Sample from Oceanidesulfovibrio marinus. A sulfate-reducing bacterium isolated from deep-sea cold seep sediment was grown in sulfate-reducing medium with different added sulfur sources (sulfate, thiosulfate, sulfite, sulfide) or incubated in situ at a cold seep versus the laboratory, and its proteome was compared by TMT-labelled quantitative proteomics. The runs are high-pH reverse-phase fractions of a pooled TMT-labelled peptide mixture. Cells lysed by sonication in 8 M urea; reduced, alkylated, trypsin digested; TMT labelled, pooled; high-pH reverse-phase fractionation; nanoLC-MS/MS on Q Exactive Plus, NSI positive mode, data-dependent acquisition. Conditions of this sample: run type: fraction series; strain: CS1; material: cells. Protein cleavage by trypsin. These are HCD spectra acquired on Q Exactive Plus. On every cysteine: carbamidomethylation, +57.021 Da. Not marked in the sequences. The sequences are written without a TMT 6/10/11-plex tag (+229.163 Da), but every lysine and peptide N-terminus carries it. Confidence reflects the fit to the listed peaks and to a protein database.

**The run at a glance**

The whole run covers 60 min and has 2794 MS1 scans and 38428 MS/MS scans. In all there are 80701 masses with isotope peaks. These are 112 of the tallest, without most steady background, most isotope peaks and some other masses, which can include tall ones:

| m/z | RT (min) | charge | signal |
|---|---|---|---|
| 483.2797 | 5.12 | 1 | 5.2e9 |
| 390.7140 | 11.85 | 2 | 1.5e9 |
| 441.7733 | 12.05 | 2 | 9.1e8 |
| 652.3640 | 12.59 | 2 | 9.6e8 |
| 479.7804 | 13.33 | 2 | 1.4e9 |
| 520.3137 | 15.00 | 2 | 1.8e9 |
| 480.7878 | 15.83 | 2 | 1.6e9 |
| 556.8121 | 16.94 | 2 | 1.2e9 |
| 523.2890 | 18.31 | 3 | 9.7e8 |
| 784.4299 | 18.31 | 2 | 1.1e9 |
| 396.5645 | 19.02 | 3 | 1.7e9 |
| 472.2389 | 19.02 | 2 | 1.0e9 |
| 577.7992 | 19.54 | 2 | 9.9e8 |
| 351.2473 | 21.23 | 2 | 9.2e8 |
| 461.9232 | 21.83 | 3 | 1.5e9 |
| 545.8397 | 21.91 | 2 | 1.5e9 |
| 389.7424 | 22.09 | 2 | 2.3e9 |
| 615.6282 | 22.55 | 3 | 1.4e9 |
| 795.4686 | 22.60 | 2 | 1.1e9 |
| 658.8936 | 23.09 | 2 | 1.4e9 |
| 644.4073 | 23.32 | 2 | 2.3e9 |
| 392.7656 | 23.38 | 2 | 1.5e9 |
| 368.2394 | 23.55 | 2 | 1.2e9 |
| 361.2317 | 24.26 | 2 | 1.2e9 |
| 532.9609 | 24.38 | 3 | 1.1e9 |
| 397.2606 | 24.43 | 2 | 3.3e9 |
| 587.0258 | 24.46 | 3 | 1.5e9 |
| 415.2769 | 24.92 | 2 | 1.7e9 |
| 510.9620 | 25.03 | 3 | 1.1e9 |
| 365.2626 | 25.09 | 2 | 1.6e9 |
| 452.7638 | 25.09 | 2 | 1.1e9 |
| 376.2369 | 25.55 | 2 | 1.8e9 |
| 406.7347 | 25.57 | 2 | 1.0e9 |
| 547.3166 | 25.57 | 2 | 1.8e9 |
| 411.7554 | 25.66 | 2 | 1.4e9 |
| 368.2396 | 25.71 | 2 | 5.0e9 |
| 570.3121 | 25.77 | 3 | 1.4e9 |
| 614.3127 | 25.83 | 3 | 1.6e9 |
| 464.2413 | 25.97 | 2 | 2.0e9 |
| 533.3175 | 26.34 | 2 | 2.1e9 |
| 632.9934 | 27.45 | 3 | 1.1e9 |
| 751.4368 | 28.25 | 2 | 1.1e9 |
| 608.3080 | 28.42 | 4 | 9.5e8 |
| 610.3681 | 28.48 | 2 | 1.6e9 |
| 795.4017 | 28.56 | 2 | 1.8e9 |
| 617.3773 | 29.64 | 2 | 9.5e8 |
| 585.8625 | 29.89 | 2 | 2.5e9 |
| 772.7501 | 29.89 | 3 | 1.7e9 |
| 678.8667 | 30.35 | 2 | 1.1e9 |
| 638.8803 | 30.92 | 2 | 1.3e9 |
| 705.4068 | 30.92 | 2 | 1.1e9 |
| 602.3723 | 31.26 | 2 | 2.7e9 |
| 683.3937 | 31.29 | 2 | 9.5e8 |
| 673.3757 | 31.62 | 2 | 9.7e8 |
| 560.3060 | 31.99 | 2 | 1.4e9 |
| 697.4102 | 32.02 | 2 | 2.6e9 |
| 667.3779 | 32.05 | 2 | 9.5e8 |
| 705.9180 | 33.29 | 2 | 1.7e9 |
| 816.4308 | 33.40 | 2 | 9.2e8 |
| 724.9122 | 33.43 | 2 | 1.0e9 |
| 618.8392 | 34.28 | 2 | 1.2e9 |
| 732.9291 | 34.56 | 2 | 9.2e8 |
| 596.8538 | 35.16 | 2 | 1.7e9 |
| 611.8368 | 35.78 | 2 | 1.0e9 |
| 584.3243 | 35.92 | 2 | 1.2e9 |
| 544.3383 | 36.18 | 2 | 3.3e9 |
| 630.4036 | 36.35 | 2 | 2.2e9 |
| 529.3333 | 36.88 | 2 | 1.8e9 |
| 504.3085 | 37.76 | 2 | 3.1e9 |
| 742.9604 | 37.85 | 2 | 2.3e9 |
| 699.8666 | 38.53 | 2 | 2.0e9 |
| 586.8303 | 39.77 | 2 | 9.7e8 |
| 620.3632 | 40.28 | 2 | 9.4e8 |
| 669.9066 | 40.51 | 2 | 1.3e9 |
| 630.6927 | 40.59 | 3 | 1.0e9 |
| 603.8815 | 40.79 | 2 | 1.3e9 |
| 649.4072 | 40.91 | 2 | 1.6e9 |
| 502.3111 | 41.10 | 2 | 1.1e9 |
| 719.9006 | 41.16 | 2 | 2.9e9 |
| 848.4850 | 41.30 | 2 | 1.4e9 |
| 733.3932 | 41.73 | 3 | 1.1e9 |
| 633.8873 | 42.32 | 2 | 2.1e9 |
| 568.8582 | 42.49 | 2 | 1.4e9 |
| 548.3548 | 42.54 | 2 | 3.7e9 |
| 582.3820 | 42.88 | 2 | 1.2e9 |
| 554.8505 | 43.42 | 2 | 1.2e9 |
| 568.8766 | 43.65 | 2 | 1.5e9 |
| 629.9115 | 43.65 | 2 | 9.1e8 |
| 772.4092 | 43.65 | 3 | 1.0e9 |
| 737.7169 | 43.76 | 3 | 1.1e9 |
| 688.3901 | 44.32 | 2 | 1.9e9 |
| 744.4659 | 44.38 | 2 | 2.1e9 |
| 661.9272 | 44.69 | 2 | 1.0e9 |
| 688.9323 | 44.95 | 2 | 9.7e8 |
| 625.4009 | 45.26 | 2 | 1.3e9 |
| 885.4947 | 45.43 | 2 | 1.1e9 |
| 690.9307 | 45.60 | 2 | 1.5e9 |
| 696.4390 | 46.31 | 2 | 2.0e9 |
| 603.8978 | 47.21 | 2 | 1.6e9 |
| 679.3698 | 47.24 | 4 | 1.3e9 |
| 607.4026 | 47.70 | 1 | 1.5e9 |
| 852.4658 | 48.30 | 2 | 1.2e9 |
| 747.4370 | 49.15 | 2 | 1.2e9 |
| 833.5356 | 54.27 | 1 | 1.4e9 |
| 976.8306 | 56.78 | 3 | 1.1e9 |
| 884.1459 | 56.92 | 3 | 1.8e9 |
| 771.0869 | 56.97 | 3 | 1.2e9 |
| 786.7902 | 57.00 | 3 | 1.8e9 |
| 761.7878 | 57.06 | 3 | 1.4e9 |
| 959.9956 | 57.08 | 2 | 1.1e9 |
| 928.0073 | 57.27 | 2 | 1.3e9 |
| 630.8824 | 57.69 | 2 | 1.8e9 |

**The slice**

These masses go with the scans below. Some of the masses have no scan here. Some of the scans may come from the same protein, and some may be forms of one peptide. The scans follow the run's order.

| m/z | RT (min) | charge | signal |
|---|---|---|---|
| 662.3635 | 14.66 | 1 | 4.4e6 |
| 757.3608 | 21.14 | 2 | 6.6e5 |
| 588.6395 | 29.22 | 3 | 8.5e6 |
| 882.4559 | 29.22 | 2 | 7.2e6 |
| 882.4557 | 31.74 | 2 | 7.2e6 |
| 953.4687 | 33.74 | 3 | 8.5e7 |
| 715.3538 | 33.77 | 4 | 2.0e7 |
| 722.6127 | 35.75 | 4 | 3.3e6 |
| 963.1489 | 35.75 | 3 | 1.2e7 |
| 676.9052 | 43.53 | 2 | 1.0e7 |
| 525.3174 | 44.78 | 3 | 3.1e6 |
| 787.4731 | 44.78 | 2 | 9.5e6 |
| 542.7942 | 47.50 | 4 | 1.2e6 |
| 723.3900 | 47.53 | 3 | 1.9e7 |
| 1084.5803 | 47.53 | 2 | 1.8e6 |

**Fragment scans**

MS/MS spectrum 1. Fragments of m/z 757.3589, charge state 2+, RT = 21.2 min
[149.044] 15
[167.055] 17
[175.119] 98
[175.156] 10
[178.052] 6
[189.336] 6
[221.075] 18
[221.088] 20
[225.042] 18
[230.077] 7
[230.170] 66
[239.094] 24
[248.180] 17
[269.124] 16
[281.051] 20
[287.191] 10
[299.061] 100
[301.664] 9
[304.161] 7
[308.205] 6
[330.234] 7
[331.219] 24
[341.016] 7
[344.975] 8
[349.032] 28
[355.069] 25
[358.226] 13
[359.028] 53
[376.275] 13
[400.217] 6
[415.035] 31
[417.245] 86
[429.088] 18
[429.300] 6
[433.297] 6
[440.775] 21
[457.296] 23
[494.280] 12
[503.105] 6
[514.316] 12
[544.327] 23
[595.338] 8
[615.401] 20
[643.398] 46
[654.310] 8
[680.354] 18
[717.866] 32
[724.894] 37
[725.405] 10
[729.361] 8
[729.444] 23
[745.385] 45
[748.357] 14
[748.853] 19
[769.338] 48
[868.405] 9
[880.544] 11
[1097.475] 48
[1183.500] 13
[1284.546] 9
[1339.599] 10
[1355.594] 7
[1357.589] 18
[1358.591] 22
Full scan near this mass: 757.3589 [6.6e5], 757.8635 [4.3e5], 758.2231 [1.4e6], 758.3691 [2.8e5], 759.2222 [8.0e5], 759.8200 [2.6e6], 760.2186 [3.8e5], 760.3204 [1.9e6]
Rank 1: TYCDVNDIER
P(correct): 99%
Peak assignments: 175.119 is y1, 230.170 is intact tag, 304.161 is y2, 331.219 is b1, 400.217 is y3-NH3, 417.245 is y3, 494.280 is b2, 654.310 is b3, 745.385 is y6, 748.357 is precursor-H2O++, 748.853 is precursor-NH3++, 769.338 is b4, 868.405 is b5, 1097.475 is b7, 1183.500 is y9, 1339.599 is b9

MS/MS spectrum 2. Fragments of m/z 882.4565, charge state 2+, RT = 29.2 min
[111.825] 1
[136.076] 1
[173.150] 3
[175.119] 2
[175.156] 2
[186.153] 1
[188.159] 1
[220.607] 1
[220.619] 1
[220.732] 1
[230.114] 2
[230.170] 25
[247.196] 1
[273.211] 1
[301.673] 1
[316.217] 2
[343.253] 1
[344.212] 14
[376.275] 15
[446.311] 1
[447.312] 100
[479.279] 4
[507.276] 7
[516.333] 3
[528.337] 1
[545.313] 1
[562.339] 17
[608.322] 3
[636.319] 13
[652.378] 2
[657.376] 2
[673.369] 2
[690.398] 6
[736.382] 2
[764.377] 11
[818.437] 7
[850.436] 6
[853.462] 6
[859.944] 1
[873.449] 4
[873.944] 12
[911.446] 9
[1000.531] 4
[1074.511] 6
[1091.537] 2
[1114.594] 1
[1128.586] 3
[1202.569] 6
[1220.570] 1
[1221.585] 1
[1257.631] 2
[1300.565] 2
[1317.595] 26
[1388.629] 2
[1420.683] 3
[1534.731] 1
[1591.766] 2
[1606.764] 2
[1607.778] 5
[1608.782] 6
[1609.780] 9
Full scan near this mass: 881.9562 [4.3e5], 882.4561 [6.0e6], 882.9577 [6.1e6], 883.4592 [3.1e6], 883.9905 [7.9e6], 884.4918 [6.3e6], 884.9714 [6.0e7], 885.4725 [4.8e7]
Rank 1: NYEQFYQN[+0.9840]AK
P(correct): 99%
Peak assignments: 136.076 is immonium Y, 230.170 is intact tag, 316.217 is a1, 344.212 is b1, 376.275 is y1, 447.312 is y2, 479.279 is a2, 507.276 is b2, 545.313 is y3-NH3, 562.339 is y3, 608.322 is a3, 636.319 is b3, 673.369 is y4-NH3, 690.398 is y4, 736.382 is a4, 764.377 is b4, 853.462 is y5, 873.449 is precursor-H2O++, 873.944 is precursor-NH3++, 911.446 is b5, 1000.531 is y6, 1074.511 is b6, 1128.586 is y7, 1202.569 is b7, 1257.631 is y8, 1300.565 is b8-NH3, 1317.595 is b8, 1388.629 is b9, 1420.683 is y9

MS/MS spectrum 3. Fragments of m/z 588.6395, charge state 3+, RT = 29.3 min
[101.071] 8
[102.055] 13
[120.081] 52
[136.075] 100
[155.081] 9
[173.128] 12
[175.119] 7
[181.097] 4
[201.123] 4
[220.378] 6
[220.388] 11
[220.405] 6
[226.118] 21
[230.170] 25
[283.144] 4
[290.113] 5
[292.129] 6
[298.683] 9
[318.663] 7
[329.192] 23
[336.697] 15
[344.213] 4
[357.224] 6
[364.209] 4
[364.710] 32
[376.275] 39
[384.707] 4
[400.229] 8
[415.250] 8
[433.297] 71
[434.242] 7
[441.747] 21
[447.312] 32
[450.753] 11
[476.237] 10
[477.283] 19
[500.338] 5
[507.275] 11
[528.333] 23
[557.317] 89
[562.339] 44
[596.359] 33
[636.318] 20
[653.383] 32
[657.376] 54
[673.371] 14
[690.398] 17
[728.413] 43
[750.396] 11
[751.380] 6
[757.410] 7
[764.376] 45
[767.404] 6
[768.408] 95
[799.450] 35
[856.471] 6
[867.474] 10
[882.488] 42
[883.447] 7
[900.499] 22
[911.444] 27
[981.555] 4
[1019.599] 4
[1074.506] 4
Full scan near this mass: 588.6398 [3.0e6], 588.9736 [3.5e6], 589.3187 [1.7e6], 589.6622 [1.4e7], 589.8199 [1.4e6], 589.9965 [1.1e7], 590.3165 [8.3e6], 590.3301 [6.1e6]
Same neutral mass as scan 2, in a different charge state and at about the same time. The peaks in common include scan 2's b3, b4, b5, b6, y1, y2, y3 and y4.
Rank 1: NYEQFYQN[+0.9840]AK
P(correct): 99%
Peak assignments: 101.071 is immonium Q, 102.055 is immonium E, 120.081 is immonium F, 136.075 is immonium Y, 230.170 is intact tag, 344.213 is b1, 376.275 is y1, 447.312 is y2, 507.275 is b2, 562.339 is y3, 636.318 is b3, 673.371 is y4-NH3, 690.398 is y4, 764.376 is b4, 883.447 is a5, 911.444 is b5, 1074.506 is b6

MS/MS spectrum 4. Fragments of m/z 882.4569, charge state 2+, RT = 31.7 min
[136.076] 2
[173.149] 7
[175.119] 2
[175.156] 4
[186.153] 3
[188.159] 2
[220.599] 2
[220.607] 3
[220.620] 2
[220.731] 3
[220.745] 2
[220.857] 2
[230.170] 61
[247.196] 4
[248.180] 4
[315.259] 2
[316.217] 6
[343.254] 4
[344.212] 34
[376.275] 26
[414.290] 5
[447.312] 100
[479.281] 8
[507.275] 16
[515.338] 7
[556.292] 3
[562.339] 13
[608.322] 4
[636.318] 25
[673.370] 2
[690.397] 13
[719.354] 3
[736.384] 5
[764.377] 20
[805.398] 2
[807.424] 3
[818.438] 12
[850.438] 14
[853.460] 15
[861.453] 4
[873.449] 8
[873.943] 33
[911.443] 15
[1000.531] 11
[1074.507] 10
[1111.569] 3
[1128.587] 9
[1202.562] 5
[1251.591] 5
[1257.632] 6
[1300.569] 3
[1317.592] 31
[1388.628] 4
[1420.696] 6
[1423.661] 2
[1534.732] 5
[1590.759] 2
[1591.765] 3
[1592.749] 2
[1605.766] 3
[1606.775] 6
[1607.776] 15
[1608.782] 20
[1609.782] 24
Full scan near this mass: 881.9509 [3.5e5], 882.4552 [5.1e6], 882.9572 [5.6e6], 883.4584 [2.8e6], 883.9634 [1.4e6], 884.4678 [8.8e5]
Same precursor as scan 2, but 2 min later. Recurring here: scan 2's y2, y3, y4, y5, y6, y7, y8 and y9.
Rank 1: NYEQFYQN[+0.9840]AK
P(correct): 99%
Peak assignments: 136.076 is immonium Y, 230.170 is intact tag, 316.217 is a1, 344.212 is b1, 376.275 is y1, 447.312 is y2, 479.281 is a2, 507.275 is b2, 562.339 is y3, 608.322 is a3, 636.318 is b3, 673.370 is y4-NH3, 690.397 is y4, 736.384 is a4, 764.377 is b4, 853.460 is y5, 873.449 is precursor-H2O++, 873.943 is precursor-NH3++, 911.443 is b5, 1000.531 is y6, 1074.507 is b6, 1111.569 is y7-NH3, 1128.587 is y7, 1202.562 is b7, 1257.632 is y8, 1300.569 is b8-NH3, 1317.592 is b8, 1388.628 is b9, 1420.696 is y9

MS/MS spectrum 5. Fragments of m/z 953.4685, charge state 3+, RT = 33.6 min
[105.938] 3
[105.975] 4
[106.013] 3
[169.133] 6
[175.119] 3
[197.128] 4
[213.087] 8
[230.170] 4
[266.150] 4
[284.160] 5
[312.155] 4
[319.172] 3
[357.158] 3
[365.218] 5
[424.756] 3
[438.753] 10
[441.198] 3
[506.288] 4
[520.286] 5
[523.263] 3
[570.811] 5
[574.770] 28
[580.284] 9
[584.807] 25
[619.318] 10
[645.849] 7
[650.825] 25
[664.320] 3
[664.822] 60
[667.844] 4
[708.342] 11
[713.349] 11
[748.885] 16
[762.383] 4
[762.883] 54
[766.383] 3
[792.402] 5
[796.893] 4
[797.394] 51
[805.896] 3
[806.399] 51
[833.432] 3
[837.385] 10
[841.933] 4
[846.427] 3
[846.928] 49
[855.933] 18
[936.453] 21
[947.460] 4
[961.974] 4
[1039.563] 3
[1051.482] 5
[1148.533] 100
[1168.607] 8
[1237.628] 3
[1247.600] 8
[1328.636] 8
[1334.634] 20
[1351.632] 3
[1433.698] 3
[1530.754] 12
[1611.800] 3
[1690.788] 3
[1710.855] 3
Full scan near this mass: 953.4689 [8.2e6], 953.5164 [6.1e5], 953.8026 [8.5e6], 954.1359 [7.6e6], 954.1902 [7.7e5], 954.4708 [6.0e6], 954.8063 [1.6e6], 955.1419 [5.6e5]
Rank 1: KCEYECPVSVPDVEQGGFSGR
P(correct): 99%
Peak assignments: 169.133 is internal-PV-CO, 175.119 is y1, 197.128 is internal-PV, 213.087 is internal-PD, 230.170 is intact tag, 266.150 is internal-PVS-H2O, 284.160 is internal-PVS, 312.155 is internal-VPD, 319.172 is y3, 357.158 is internal-CPV, 438.753 is b3++, 441.198 is internal-PDVE, 520.286 is b4++, 523.263 is y5, 574.770 is y11++, 580.284 is y6, 584.807 is b5++, 664.822 is b6++, 708.342 is y7, 713.349 is b7++, 762.883 is b8++, 797.394 is b9-H2O++, 806.399 is b9++, 837.385 is y8, 846.928 is b10-H2O++, 855.933 is b10++, 936.453 is y9, 947.460 is precursor-H2O+++, 961.974 is b12++, 1039.563 is b4, 1051.482 is y10, 1148.533 is y11, 1168.607 is b5, 1247.600 is y12, 1328.636 is b6, 1334.634 is y13, 1433.698 is y14, 1530.754 is y15, 1611.800 is b9, 1690.788 is y16, 1710.855 is b10

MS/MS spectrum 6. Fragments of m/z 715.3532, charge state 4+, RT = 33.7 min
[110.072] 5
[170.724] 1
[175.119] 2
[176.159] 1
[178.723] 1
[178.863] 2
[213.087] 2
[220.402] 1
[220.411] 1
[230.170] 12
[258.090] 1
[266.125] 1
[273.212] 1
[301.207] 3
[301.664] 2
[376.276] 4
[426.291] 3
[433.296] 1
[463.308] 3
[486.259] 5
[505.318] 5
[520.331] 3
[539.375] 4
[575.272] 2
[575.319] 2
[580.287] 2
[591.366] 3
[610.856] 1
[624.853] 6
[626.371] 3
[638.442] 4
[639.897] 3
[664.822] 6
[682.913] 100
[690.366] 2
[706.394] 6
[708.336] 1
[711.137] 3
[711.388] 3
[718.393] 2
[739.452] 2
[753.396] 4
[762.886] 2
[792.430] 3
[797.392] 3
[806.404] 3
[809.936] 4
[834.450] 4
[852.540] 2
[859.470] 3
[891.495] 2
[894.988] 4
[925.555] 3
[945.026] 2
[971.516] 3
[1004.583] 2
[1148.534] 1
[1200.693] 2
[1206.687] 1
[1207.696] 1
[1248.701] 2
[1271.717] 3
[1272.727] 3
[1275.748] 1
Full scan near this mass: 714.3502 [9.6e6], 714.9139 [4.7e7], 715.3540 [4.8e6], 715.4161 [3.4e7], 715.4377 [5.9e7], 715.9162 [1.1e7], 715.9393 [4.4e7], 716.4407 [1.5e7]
The same neutral mass as scan 5, at another charge and at about the same time. The peaks in common include that scan's b6++, b8++, b9++, y1, y6, y7 and y11.
Rank 1: KCEYECPVSVPDVEQGGFSGR
P(correct): 90%
Peak assignments: 175.119 is y1, 230.170 is intact tag, 580.287 is y6, 664.822 is b6++, 708.336 is y7, 762.886 is b8++, 797.392 is b9-H2O++, 806.404 is b9++, 859.470 is b3-NH3, 1148.534 is y11
Probably mixed in: AM[+15.9949]ELLYSK/2 at m/z 714.91, with 376.276 is y1, 463.308 is y2, 626.371 is y3, 690.366 is b4, 739.452 is y4, 852.540 is y5

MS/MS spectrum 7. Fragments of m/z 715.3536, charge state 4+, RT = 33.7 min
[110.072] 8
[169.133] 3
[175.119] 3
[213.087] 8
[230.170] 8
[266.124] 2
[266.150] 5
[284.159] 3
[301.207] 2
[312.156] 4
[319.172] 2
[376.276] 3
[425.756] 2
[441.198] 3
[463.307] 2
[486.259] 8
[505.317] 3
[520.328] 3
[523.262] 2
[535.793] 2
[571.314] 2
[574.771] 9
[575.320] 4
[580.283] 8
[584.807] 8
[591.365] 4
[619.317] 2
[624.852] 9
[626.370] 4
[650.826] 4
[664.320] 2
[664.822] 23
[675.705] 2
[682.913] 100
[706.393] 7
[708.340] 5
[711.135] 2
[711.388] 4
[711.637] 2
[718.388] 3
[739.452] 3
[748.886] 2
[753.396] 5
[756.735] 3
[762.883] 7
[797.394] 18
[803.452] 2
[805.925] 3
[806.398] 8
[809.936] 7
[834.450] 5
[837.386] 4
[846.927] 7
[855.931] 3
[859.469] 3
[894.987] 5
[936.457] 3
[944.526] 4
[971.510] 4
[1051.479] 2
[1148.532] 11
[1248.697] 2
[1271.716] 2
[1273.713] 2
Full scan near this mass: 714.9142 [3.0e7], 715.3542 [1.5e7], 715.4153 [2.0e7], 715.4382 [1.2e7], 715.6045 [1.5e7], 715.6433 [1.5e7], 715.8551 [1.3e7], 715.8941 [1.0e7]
The same precursor as scan 6 and at about the same time. Recurring here: scan 6's b6++, b8++, b9++, y1, y6, y7 and y11.
Rank 1: KCEYECPVSVPDVEQGGFSGR
P(correct): 99%
Peak assignments: 175.119 is y1, 230.170 is intact tag, 266.150 is internal-PVS-H2O, 284.159 is internal-PVS, 312.156 is internal-VPD, 319.172 is y3, 441.198 is internal-PDVE, 523.262 is y5, 574.771 is y11++, 580.283 is y6, 584.807 is b5++, 664.822 is b6++, 708.340 is y7, 762.883 is b8++, 797.394 is b9-H2O++, 806.398 is b9++, 837.386 is y8, 846.927 is b10-H2O++, 855.931 is b10++, 859.469 is b3-NH3, 936.457 is y9, 1051.479 is y10, 1148.532 is y11

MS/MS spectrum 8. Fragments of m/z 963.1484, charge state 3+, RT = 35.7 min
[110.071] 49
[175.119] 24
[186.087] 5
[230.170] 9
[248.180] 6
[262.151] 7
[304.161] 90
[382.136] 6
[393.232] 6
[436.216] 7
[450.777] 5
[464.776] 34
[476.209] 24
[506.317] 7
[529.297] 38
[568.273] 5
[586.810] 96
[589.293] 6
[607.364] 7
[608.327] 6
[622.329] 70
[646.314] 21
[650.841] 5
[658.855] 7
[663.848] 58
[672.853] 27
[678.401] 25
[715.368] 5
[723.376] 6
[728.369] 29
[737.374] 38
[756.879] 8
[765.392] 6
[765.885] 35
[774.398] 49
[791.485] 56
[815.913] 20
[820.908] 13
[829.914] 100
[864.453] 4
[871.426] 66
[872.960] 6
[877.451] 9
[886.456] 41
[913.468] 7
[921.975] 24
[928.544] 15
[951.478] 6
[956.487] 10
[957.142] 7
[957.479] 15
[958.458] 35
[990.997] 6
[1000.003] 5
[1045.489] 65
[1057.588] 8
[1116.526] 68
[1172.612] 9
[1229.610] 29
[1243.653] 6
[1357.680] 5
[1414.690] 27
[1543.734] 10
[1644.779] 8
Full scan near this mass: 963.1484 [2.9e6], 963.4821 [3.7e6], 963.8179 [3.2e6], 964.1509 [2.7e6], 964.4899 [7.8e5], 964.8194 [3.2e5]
Rank 1: YLTALHEDATEGQLASSPQGLGDER
P(correct): 99%
Peak assignments: 110.071 is immonium H, 175.119 is y1, 186.087 is internal-GQ, 230.170 is intact tag, 304.161 is y2, 382.136 is internal-HED, 393.232 is b1, 436.216 is y8++, 464.776 is b6++, 476.209 is y4, 506.317 is b2, 529.297 is b7++, 568.273 is internal-PQGLGD, 586.810 is b8++, 589.293 is y5, 607.364 is b3, 622.329 is b9++, 646.314 is y6, 663.848 is b10-H2O++, 672.853 is b10++, 678.401 is b4, 728.369 is b11-H2O++, 737.374 is b11++, 756.879 is b12-H2O++, 765.885 is b12++, 791.485 is b5, 820.908 is b13-H2O++, 829.914 is b13++, 871.426 is y8, 877.451 is b14-H2O++, 886.456 is b14++, 913.468 is b15-NH3++, 921.975 is b15++, 928.544 is b6, 956.487 is b16-H2O++, 957.142 is precursor-H2O+++, 957.479 is precursor-NH3+++, 958.458 is y9, 1000.003 is b17-H2O++, 1045.489 is y10, 1057.588 is b7, 1116.526 is y11, 1172.612 is b8, 1229.610 is y12, 1243.653 is b9, 1357.680 is y13, 1414.690 is y14, 1543.734 is y15, 1644.779 is y16

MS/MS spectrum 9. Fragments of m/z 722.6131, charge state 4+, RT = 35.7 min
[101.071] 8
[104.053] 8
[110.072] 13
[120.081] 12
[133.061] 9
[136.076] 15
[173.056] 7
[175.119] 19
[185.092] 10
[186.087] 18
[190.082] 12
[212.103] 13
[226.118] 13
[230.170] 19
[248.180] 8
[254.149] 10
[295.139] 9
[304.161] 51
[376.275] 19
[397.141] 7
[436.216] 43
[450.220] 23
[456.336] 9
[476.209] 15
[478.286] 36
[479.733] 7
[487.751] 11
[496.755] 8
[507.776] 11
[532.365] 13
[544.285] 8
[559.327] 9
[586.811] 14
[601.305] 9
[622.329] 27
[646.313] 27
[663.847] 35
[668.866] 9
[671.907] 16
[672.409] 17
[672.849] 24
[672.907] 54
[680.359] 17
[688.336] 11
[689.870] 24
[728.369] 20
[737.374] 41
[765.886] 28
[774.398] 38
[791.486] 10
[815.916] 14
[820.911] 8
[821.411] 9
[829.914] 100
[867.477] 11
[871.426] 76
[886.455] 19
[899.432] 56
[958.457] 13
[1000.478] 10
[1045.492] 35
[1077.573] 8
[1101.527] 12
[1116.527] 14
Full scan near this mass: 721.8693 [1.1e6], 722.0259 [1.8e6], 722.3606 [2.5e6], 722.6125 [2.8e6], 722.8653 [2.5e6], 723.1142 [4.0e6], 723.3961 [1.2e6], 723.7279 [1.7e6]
The same neutral mass as scan 8, in a different charge state and at about the same time. Shared peaks include scan 8's y2, y4, y6, y8, y8++, y9, y10 and y11.
Rank 1: YLTALHEDATEGQLASSPQGLGDER
P(correct): 99%
Peak assignments: 101.071 is immonium Q, 110.072 is immonium H, 136.076 is immonium Y, 173.056 is internal-GD, 175.119 is y1, 185.092 is internal-SP, 186.087 is internal-GQ, 226.118 is internal-PQ, 230.170 is intact tag, 304.161 is y2, 436.216 is y8++, 476.209 is y4, 479.733 is y9++, 586.811 is b8++, 622.329 is b9++, 646.313 is y6, 663.847 is b10-H2O++, 672.849 is b10++, 728.369 is b11-H2O++, 737.374 is b11++, 765.886 is b12++, 791.486 is b5, 820.911 is b13-H2O++, 821.411 is b13-H2O++ M+1, 829.914 is b13++, 871.426 is y8, 886.455 is b14++, 958.457 is y9, 1045.492 is y10, 1116.527 is y11

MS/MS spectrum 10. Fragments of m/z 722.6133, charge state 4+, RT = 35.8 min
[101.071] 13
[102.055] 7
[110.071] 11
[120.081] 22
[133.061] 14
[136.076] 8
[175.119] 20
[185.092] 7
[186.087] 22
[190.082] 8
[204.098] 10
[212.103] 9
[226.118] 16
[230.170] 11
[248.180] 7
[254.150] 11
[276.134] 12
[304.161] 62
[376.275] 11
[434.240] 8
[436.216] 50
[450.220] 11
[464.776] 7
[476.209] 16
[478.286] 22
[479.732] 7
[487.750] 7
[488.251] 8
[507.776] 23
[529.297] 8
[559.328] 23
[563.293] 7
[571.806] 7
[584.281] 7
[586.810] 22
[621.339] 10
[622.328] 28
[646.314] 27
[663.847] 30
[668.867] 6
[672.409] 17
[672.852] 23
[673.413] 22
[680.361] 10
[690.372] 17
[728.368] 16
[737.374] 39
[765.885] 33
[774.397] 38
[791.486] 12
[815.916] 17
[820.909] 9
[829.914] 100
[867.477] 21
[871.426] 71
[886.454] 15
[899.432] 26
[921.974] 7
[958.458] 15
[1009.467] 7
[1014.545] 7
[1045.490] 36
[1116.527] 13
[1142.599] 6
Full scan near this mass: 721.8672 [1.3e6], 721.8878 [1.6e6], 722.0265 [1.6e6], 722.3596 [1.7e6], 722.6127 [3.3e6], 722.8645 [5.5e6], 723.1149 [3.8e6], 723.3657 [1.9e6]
Same neutral mass as scan 8, at another charge and at about the same time. Recurring here: that scan's y2, y4, y6, y8, y8++, y9, y10 and y11.
Rank 1: YLTALHEDATEGQLASSPQGLGDER
P(correct): 99%
Peak assignments: 101.071 is immonium Q, 102.055 is immonium E, 110.071 is immonium H, 136.076 is immonium Y, 175.119 is y1, 185.092 is internal-SP, 186.087 is internal-GQ, 226.118 is internal-PQ, 230.170 is intact tag, 304.161 is y2, 436.216 is y8++, 464.776 is b6++, 476.209 is y4, 479.732 is y9++, 529.297 is b7++, 586.810 is b8++, 622.328 is b9++, 646.314 is y6, 663.847 is b10-H2O++, 672.852 is b10++, 728.368 is b11-H2O++, 737.374 is b11++, 765.885 is b12++, 791.486 is b5, 820.909 is b13-H2O++, 829.914 is b13++, 871.426 is y8, 886.454 is b14++, 921.974 is b15++, 958.458 is y9, 1045.490 is y10, 1116.527 is y11

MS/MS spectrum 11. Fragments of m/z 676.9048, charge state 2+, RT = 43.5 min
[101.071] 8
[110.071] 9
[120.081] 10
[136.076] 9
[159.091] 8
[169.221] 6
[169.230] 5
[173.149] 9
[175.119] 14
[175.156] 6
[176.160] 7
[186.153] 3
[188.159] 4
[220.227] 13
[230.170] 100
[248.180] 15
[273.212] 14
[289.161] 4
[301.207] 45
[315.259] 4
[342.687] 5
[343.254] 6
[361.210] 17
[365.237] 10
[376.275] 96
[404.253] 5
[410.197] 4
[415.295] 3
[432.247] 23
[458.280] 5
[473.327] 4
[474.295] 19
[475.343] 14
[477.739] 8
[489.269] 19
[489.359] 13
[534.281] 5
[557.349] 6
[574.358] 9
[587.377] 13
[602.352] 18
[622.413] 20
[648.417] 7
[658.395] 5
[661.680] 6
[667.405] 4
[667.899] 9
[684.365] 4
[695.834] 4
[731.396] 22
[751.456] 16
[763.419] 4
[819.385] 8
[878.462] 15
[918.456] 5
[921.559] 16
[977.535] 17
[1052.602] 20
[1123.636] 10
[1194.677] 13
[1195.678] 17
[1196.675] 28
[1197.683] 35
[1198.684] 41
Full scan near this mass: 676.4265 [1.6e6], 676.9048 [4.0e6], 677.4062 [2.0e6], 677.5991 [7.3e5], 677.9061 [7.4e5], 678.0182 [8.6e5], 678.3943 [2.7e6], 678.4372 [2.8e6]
Rank 1: AMGIEFVK
P(correct): 99%
Peak assignments: 120.081 is immonium F, 230.170 is intact tag, 273.212 is a1, 301.207 is b1, 376.275 is y1, 404.253 is a2, 432.247 is b2, 475.343 is y2, 489.269 is b3, 574.358 is a4, 602.352 is b4, 622.413 is y3, 667.899 is precursor-H2O++, 731.396 is b5, 751.456 is y4, 878.462 is b6, 921.559 is y6, 977.535 is b7, 1052.602 is y7

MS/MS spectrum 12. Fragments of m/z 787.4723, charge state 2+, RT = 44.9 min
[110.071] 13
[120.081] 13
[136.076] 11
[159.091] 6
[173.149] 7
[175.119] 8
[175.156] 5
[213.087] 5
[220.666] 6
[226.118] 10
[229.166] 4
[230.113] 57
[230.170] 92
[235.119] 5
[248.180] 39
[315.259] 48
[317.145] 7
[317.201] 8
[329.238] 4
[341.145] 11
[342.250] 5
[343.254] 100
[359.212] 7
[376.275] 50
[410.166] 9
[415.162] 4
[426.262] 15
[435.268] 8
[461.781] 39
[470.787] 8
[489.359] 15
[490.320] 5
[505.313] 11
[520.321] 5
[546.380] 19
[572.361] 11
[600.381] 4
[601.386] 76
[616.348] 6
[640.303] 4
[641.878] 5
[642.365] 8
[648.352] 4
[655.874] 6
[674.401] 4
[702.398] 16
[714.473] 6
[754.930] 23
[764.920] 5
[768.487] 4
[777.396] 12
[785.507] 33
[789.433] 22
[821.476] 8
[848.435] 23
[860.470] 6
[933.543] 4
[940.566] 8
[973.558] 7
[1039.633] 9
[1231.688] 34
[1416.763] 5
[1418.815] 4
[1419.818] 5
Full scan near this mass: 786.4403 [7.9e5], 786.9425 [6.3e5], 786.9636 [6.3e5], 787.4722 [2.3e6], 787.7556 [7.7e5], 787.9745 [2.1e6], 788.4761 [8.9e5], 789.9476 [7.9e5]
Rank 1: IPFSN[+0.9840]AIPQK
P(correct): 99%
Peak assignments: 120.081 is immonium F, 226.118 is internal-PQ, 230.170 is intact tag, 315.259 is a1, 343.254 is b1, 376.275 is y1, 601.386 is y3, 616.348 is y9++, 674.401 is b4, 714.473 is y4, 768.487 is y5-NH3, 785.507 is y5, 789.433 is b5, 860.470 is b6, 973.558 is b7, 1231.688 is y9

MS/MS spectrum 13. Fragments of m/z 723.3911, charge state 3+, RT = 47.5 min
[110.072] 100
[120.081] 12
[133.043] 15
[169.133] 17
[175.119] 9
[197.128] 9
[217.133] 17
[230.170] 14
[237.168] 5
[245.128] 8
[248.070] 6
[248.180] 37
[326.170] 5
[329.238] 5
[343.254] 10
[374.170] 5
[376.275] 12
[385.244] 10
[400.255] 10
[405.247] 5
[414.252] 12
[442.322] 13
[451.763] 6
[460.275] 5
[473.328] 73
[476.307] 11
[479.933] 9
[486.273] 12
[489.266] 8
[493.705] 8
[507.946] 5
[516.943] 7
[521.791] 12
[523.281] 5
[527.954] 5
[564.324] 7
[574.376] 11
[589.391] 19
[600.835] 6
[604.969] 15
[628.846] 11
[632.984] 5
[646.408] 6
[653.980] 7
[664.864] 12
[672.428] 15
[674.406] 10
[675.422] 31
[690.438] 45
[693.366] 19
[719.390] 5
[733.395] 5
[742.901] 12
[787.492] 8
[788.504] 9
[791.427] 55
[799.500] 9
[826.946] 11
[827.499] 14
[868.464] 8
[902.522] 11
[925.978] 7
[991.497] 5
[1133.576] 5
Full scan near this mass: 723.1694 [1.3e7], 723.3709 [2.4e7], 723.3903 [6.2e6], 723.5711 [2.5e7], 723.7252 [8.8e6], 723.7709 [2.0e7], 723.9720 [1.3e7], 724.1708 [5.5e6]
Rank 1: VFPTLDCASCITTPK
P(correct): 99%
Peak assignments: 120.081 is immonium F, 133.043 is immonium C(cam), 230.170 is intact tag, 237.168 is y2++, 329.238 is b1, 376.275 is y1, 473.328 is y2, 476.307 is b2, 574.376 is y3, 646.408 is a4, 674.406 is b4, 675.422 is y4, 787.492 is b5, 788.504 is y5, 902.522 is b6, 1133.576 is b8

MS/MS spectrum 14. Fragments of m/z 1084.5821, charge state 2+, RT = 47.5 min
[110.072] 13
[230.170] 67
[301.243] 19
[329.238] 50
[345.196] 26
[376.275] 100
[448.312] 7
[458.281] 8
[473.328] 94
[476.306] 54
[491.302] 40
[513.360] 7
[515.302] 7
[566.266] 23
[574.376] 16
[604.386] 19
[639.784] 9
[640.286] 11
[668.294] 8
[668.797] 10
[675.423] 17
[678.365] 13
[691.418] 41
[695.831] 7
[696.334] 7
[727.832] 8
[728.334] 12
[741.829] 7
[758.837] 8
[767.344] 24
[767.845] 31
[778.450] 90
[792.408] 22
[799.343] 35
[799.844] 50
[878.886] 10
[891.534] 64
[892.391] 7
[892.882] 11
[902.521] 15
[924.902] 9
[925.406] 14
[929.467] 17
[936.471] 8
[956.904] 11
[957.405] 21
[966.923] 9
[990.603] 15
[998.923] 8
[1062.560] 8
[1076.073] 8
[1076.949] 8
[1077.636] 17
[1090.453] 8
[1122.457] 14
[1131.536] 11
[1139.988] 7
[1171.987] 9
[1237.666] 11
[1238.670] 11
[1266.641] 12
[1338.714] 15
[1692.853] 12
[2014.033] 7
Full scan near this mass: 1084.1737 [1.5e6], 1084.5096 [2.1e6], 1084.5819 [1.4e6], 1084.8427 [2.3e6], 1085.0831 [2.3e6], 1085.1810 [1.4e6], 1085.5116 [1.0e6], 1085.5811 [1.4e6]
The same neutral mass as scan 13, at another charge and at about the same time. Recurring here: that scan's b1, b2, b6, y1, y2, y3 and y4.
Rank 1: VFPTLDCASCITTPK
P(correct): 99%
Peak assignments: 230.170 is intact tag, 301.243 is a1, 329.238 is b1, 376.275 is y1, 448.312 is a2, 473.328 is y2, 476.306 is b2, 574.376 is y3, 675.423 is y4, 902.521 is b6, 1076.073 is precursor-NH3++, 1266.641 is y9, 1692.853 is y13
Probably mixed in: DIGYNHSDM[+15.9949]GFDWETCSVISSIDK/3 at m/z 1084.17, with 458.281 is b2, 491.302 is y2, 515.302 is b3, 604.386 is y3, 678.365 is b4, 691.418 is y4, 778.450 is y5, 792.408 is b5, 891.534 is y6, 929.467 is b6, 990.603 is y7, 1077.636 is y8, 1237.666 is y9, 1338.714 is y10

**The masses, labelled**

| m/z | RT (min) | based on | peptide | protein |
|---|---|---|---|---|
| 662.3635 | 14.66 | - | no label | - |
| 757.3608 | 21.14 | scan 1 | TYCDVNDIER | CoB--CoM heterodisulfide reductase iron-sulfur subunit A family protein (A0A6P1ZHA7) |
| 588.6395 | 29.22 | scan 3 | NYEQFYQN[+0.9840]AK | CoB--CoM heterodisulfide reductase iron-sulfur subunit A family protein (A0A6P1ZHA7) |
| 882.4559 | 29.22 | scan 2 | NYEQFYQN[+0.9840]AK | CoB--CoM heterodisulfide reductase iron-sulfur subunit A family protein (A0A6P1ZHA7) |
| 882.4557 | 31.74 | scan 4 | NYEQFYQN[+0.9840]AK | CoB--CoM heterodisulfide reductase iron-sulfur subunit A family protein (A0A6P1ZHA7) |
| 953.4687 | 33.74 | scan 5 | KCEYECPVSVPDVEQGGFSGR | CoB--CoM heterodisulfide reductase iron-sulfur subunit A family protein (A0A6P1ZHA7) |
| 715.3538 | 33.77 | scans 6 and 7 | KCEYECPVSVPDVEQGGFSGR | CoB--CoM heterodisulfide reductase iron-sulfur subunit A family protein (A0A6P1ZHA7) |
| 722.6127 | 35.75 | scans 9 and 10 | YLTALHEDATEGQLASSPQGLGDER | CoB--CoM heterodisulfide reductase iron-sulfur subunit A family protein (A0A6P1ZHA7) |
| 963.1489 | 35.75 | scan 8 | YLTALHEDATEGQLASSPQGLGDER | CoB--CoM heterodisulfide reductase iron-sulfur subunit A family protein (A0A6P1ZHA7) |
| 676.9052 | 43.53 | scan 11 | AMGIEFVK | CoB--CoM heterodisulfide reductase iron-sulfur subunit A family protein (A0A6P1ZHA7) |
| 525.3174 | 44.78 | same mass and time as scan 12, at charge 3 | IPFSN[+0.9840]AIPQK | CoB--CoM heterodisulfide reductase iron-sulfur subunit A family protein (A0A6P1ZHA7) |
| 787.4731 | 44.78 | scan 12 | IPFSN[+0.9840]AIPQK | CoB--CoM heterodisulfide reductase iron-sulfur subunit A family protein (A0A6P1ZHA7) |
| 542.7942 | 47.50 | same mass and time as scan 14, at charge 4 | VFPTLDCASCITTPK | CoB--CoM heterodisulfide reductase iron-sulfur subunit A family protein (A0A6P1ZHA7) |
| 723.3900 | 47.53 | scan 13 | VFPTLDCASCITTPK | CoB--CoM heterodisulfide reductase iron-sulfur subunit A family protein (A0A6P1ZHA7) |
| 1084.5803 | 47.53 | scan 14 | VFPTLDCASCITTPK | CoB--CoM heterodisulfide reductase iron-sulfur subunit A family protein (A0A6P1ZHA7) |

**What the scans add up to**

- Scans 1, 2, 3, 4, 5, 6, 7, 8, 9, 10, 11, 12, 13 and 14: 7 peptides of CoB--CoM heterodisulfide reductase iron-sulfur subunit A family protein (DQK91_16370, A0A6P1ZHA7). These scans cover residues 53-67, 81-90, 116-136, 141-150, 300-317 and 423-447 of its 454 residues.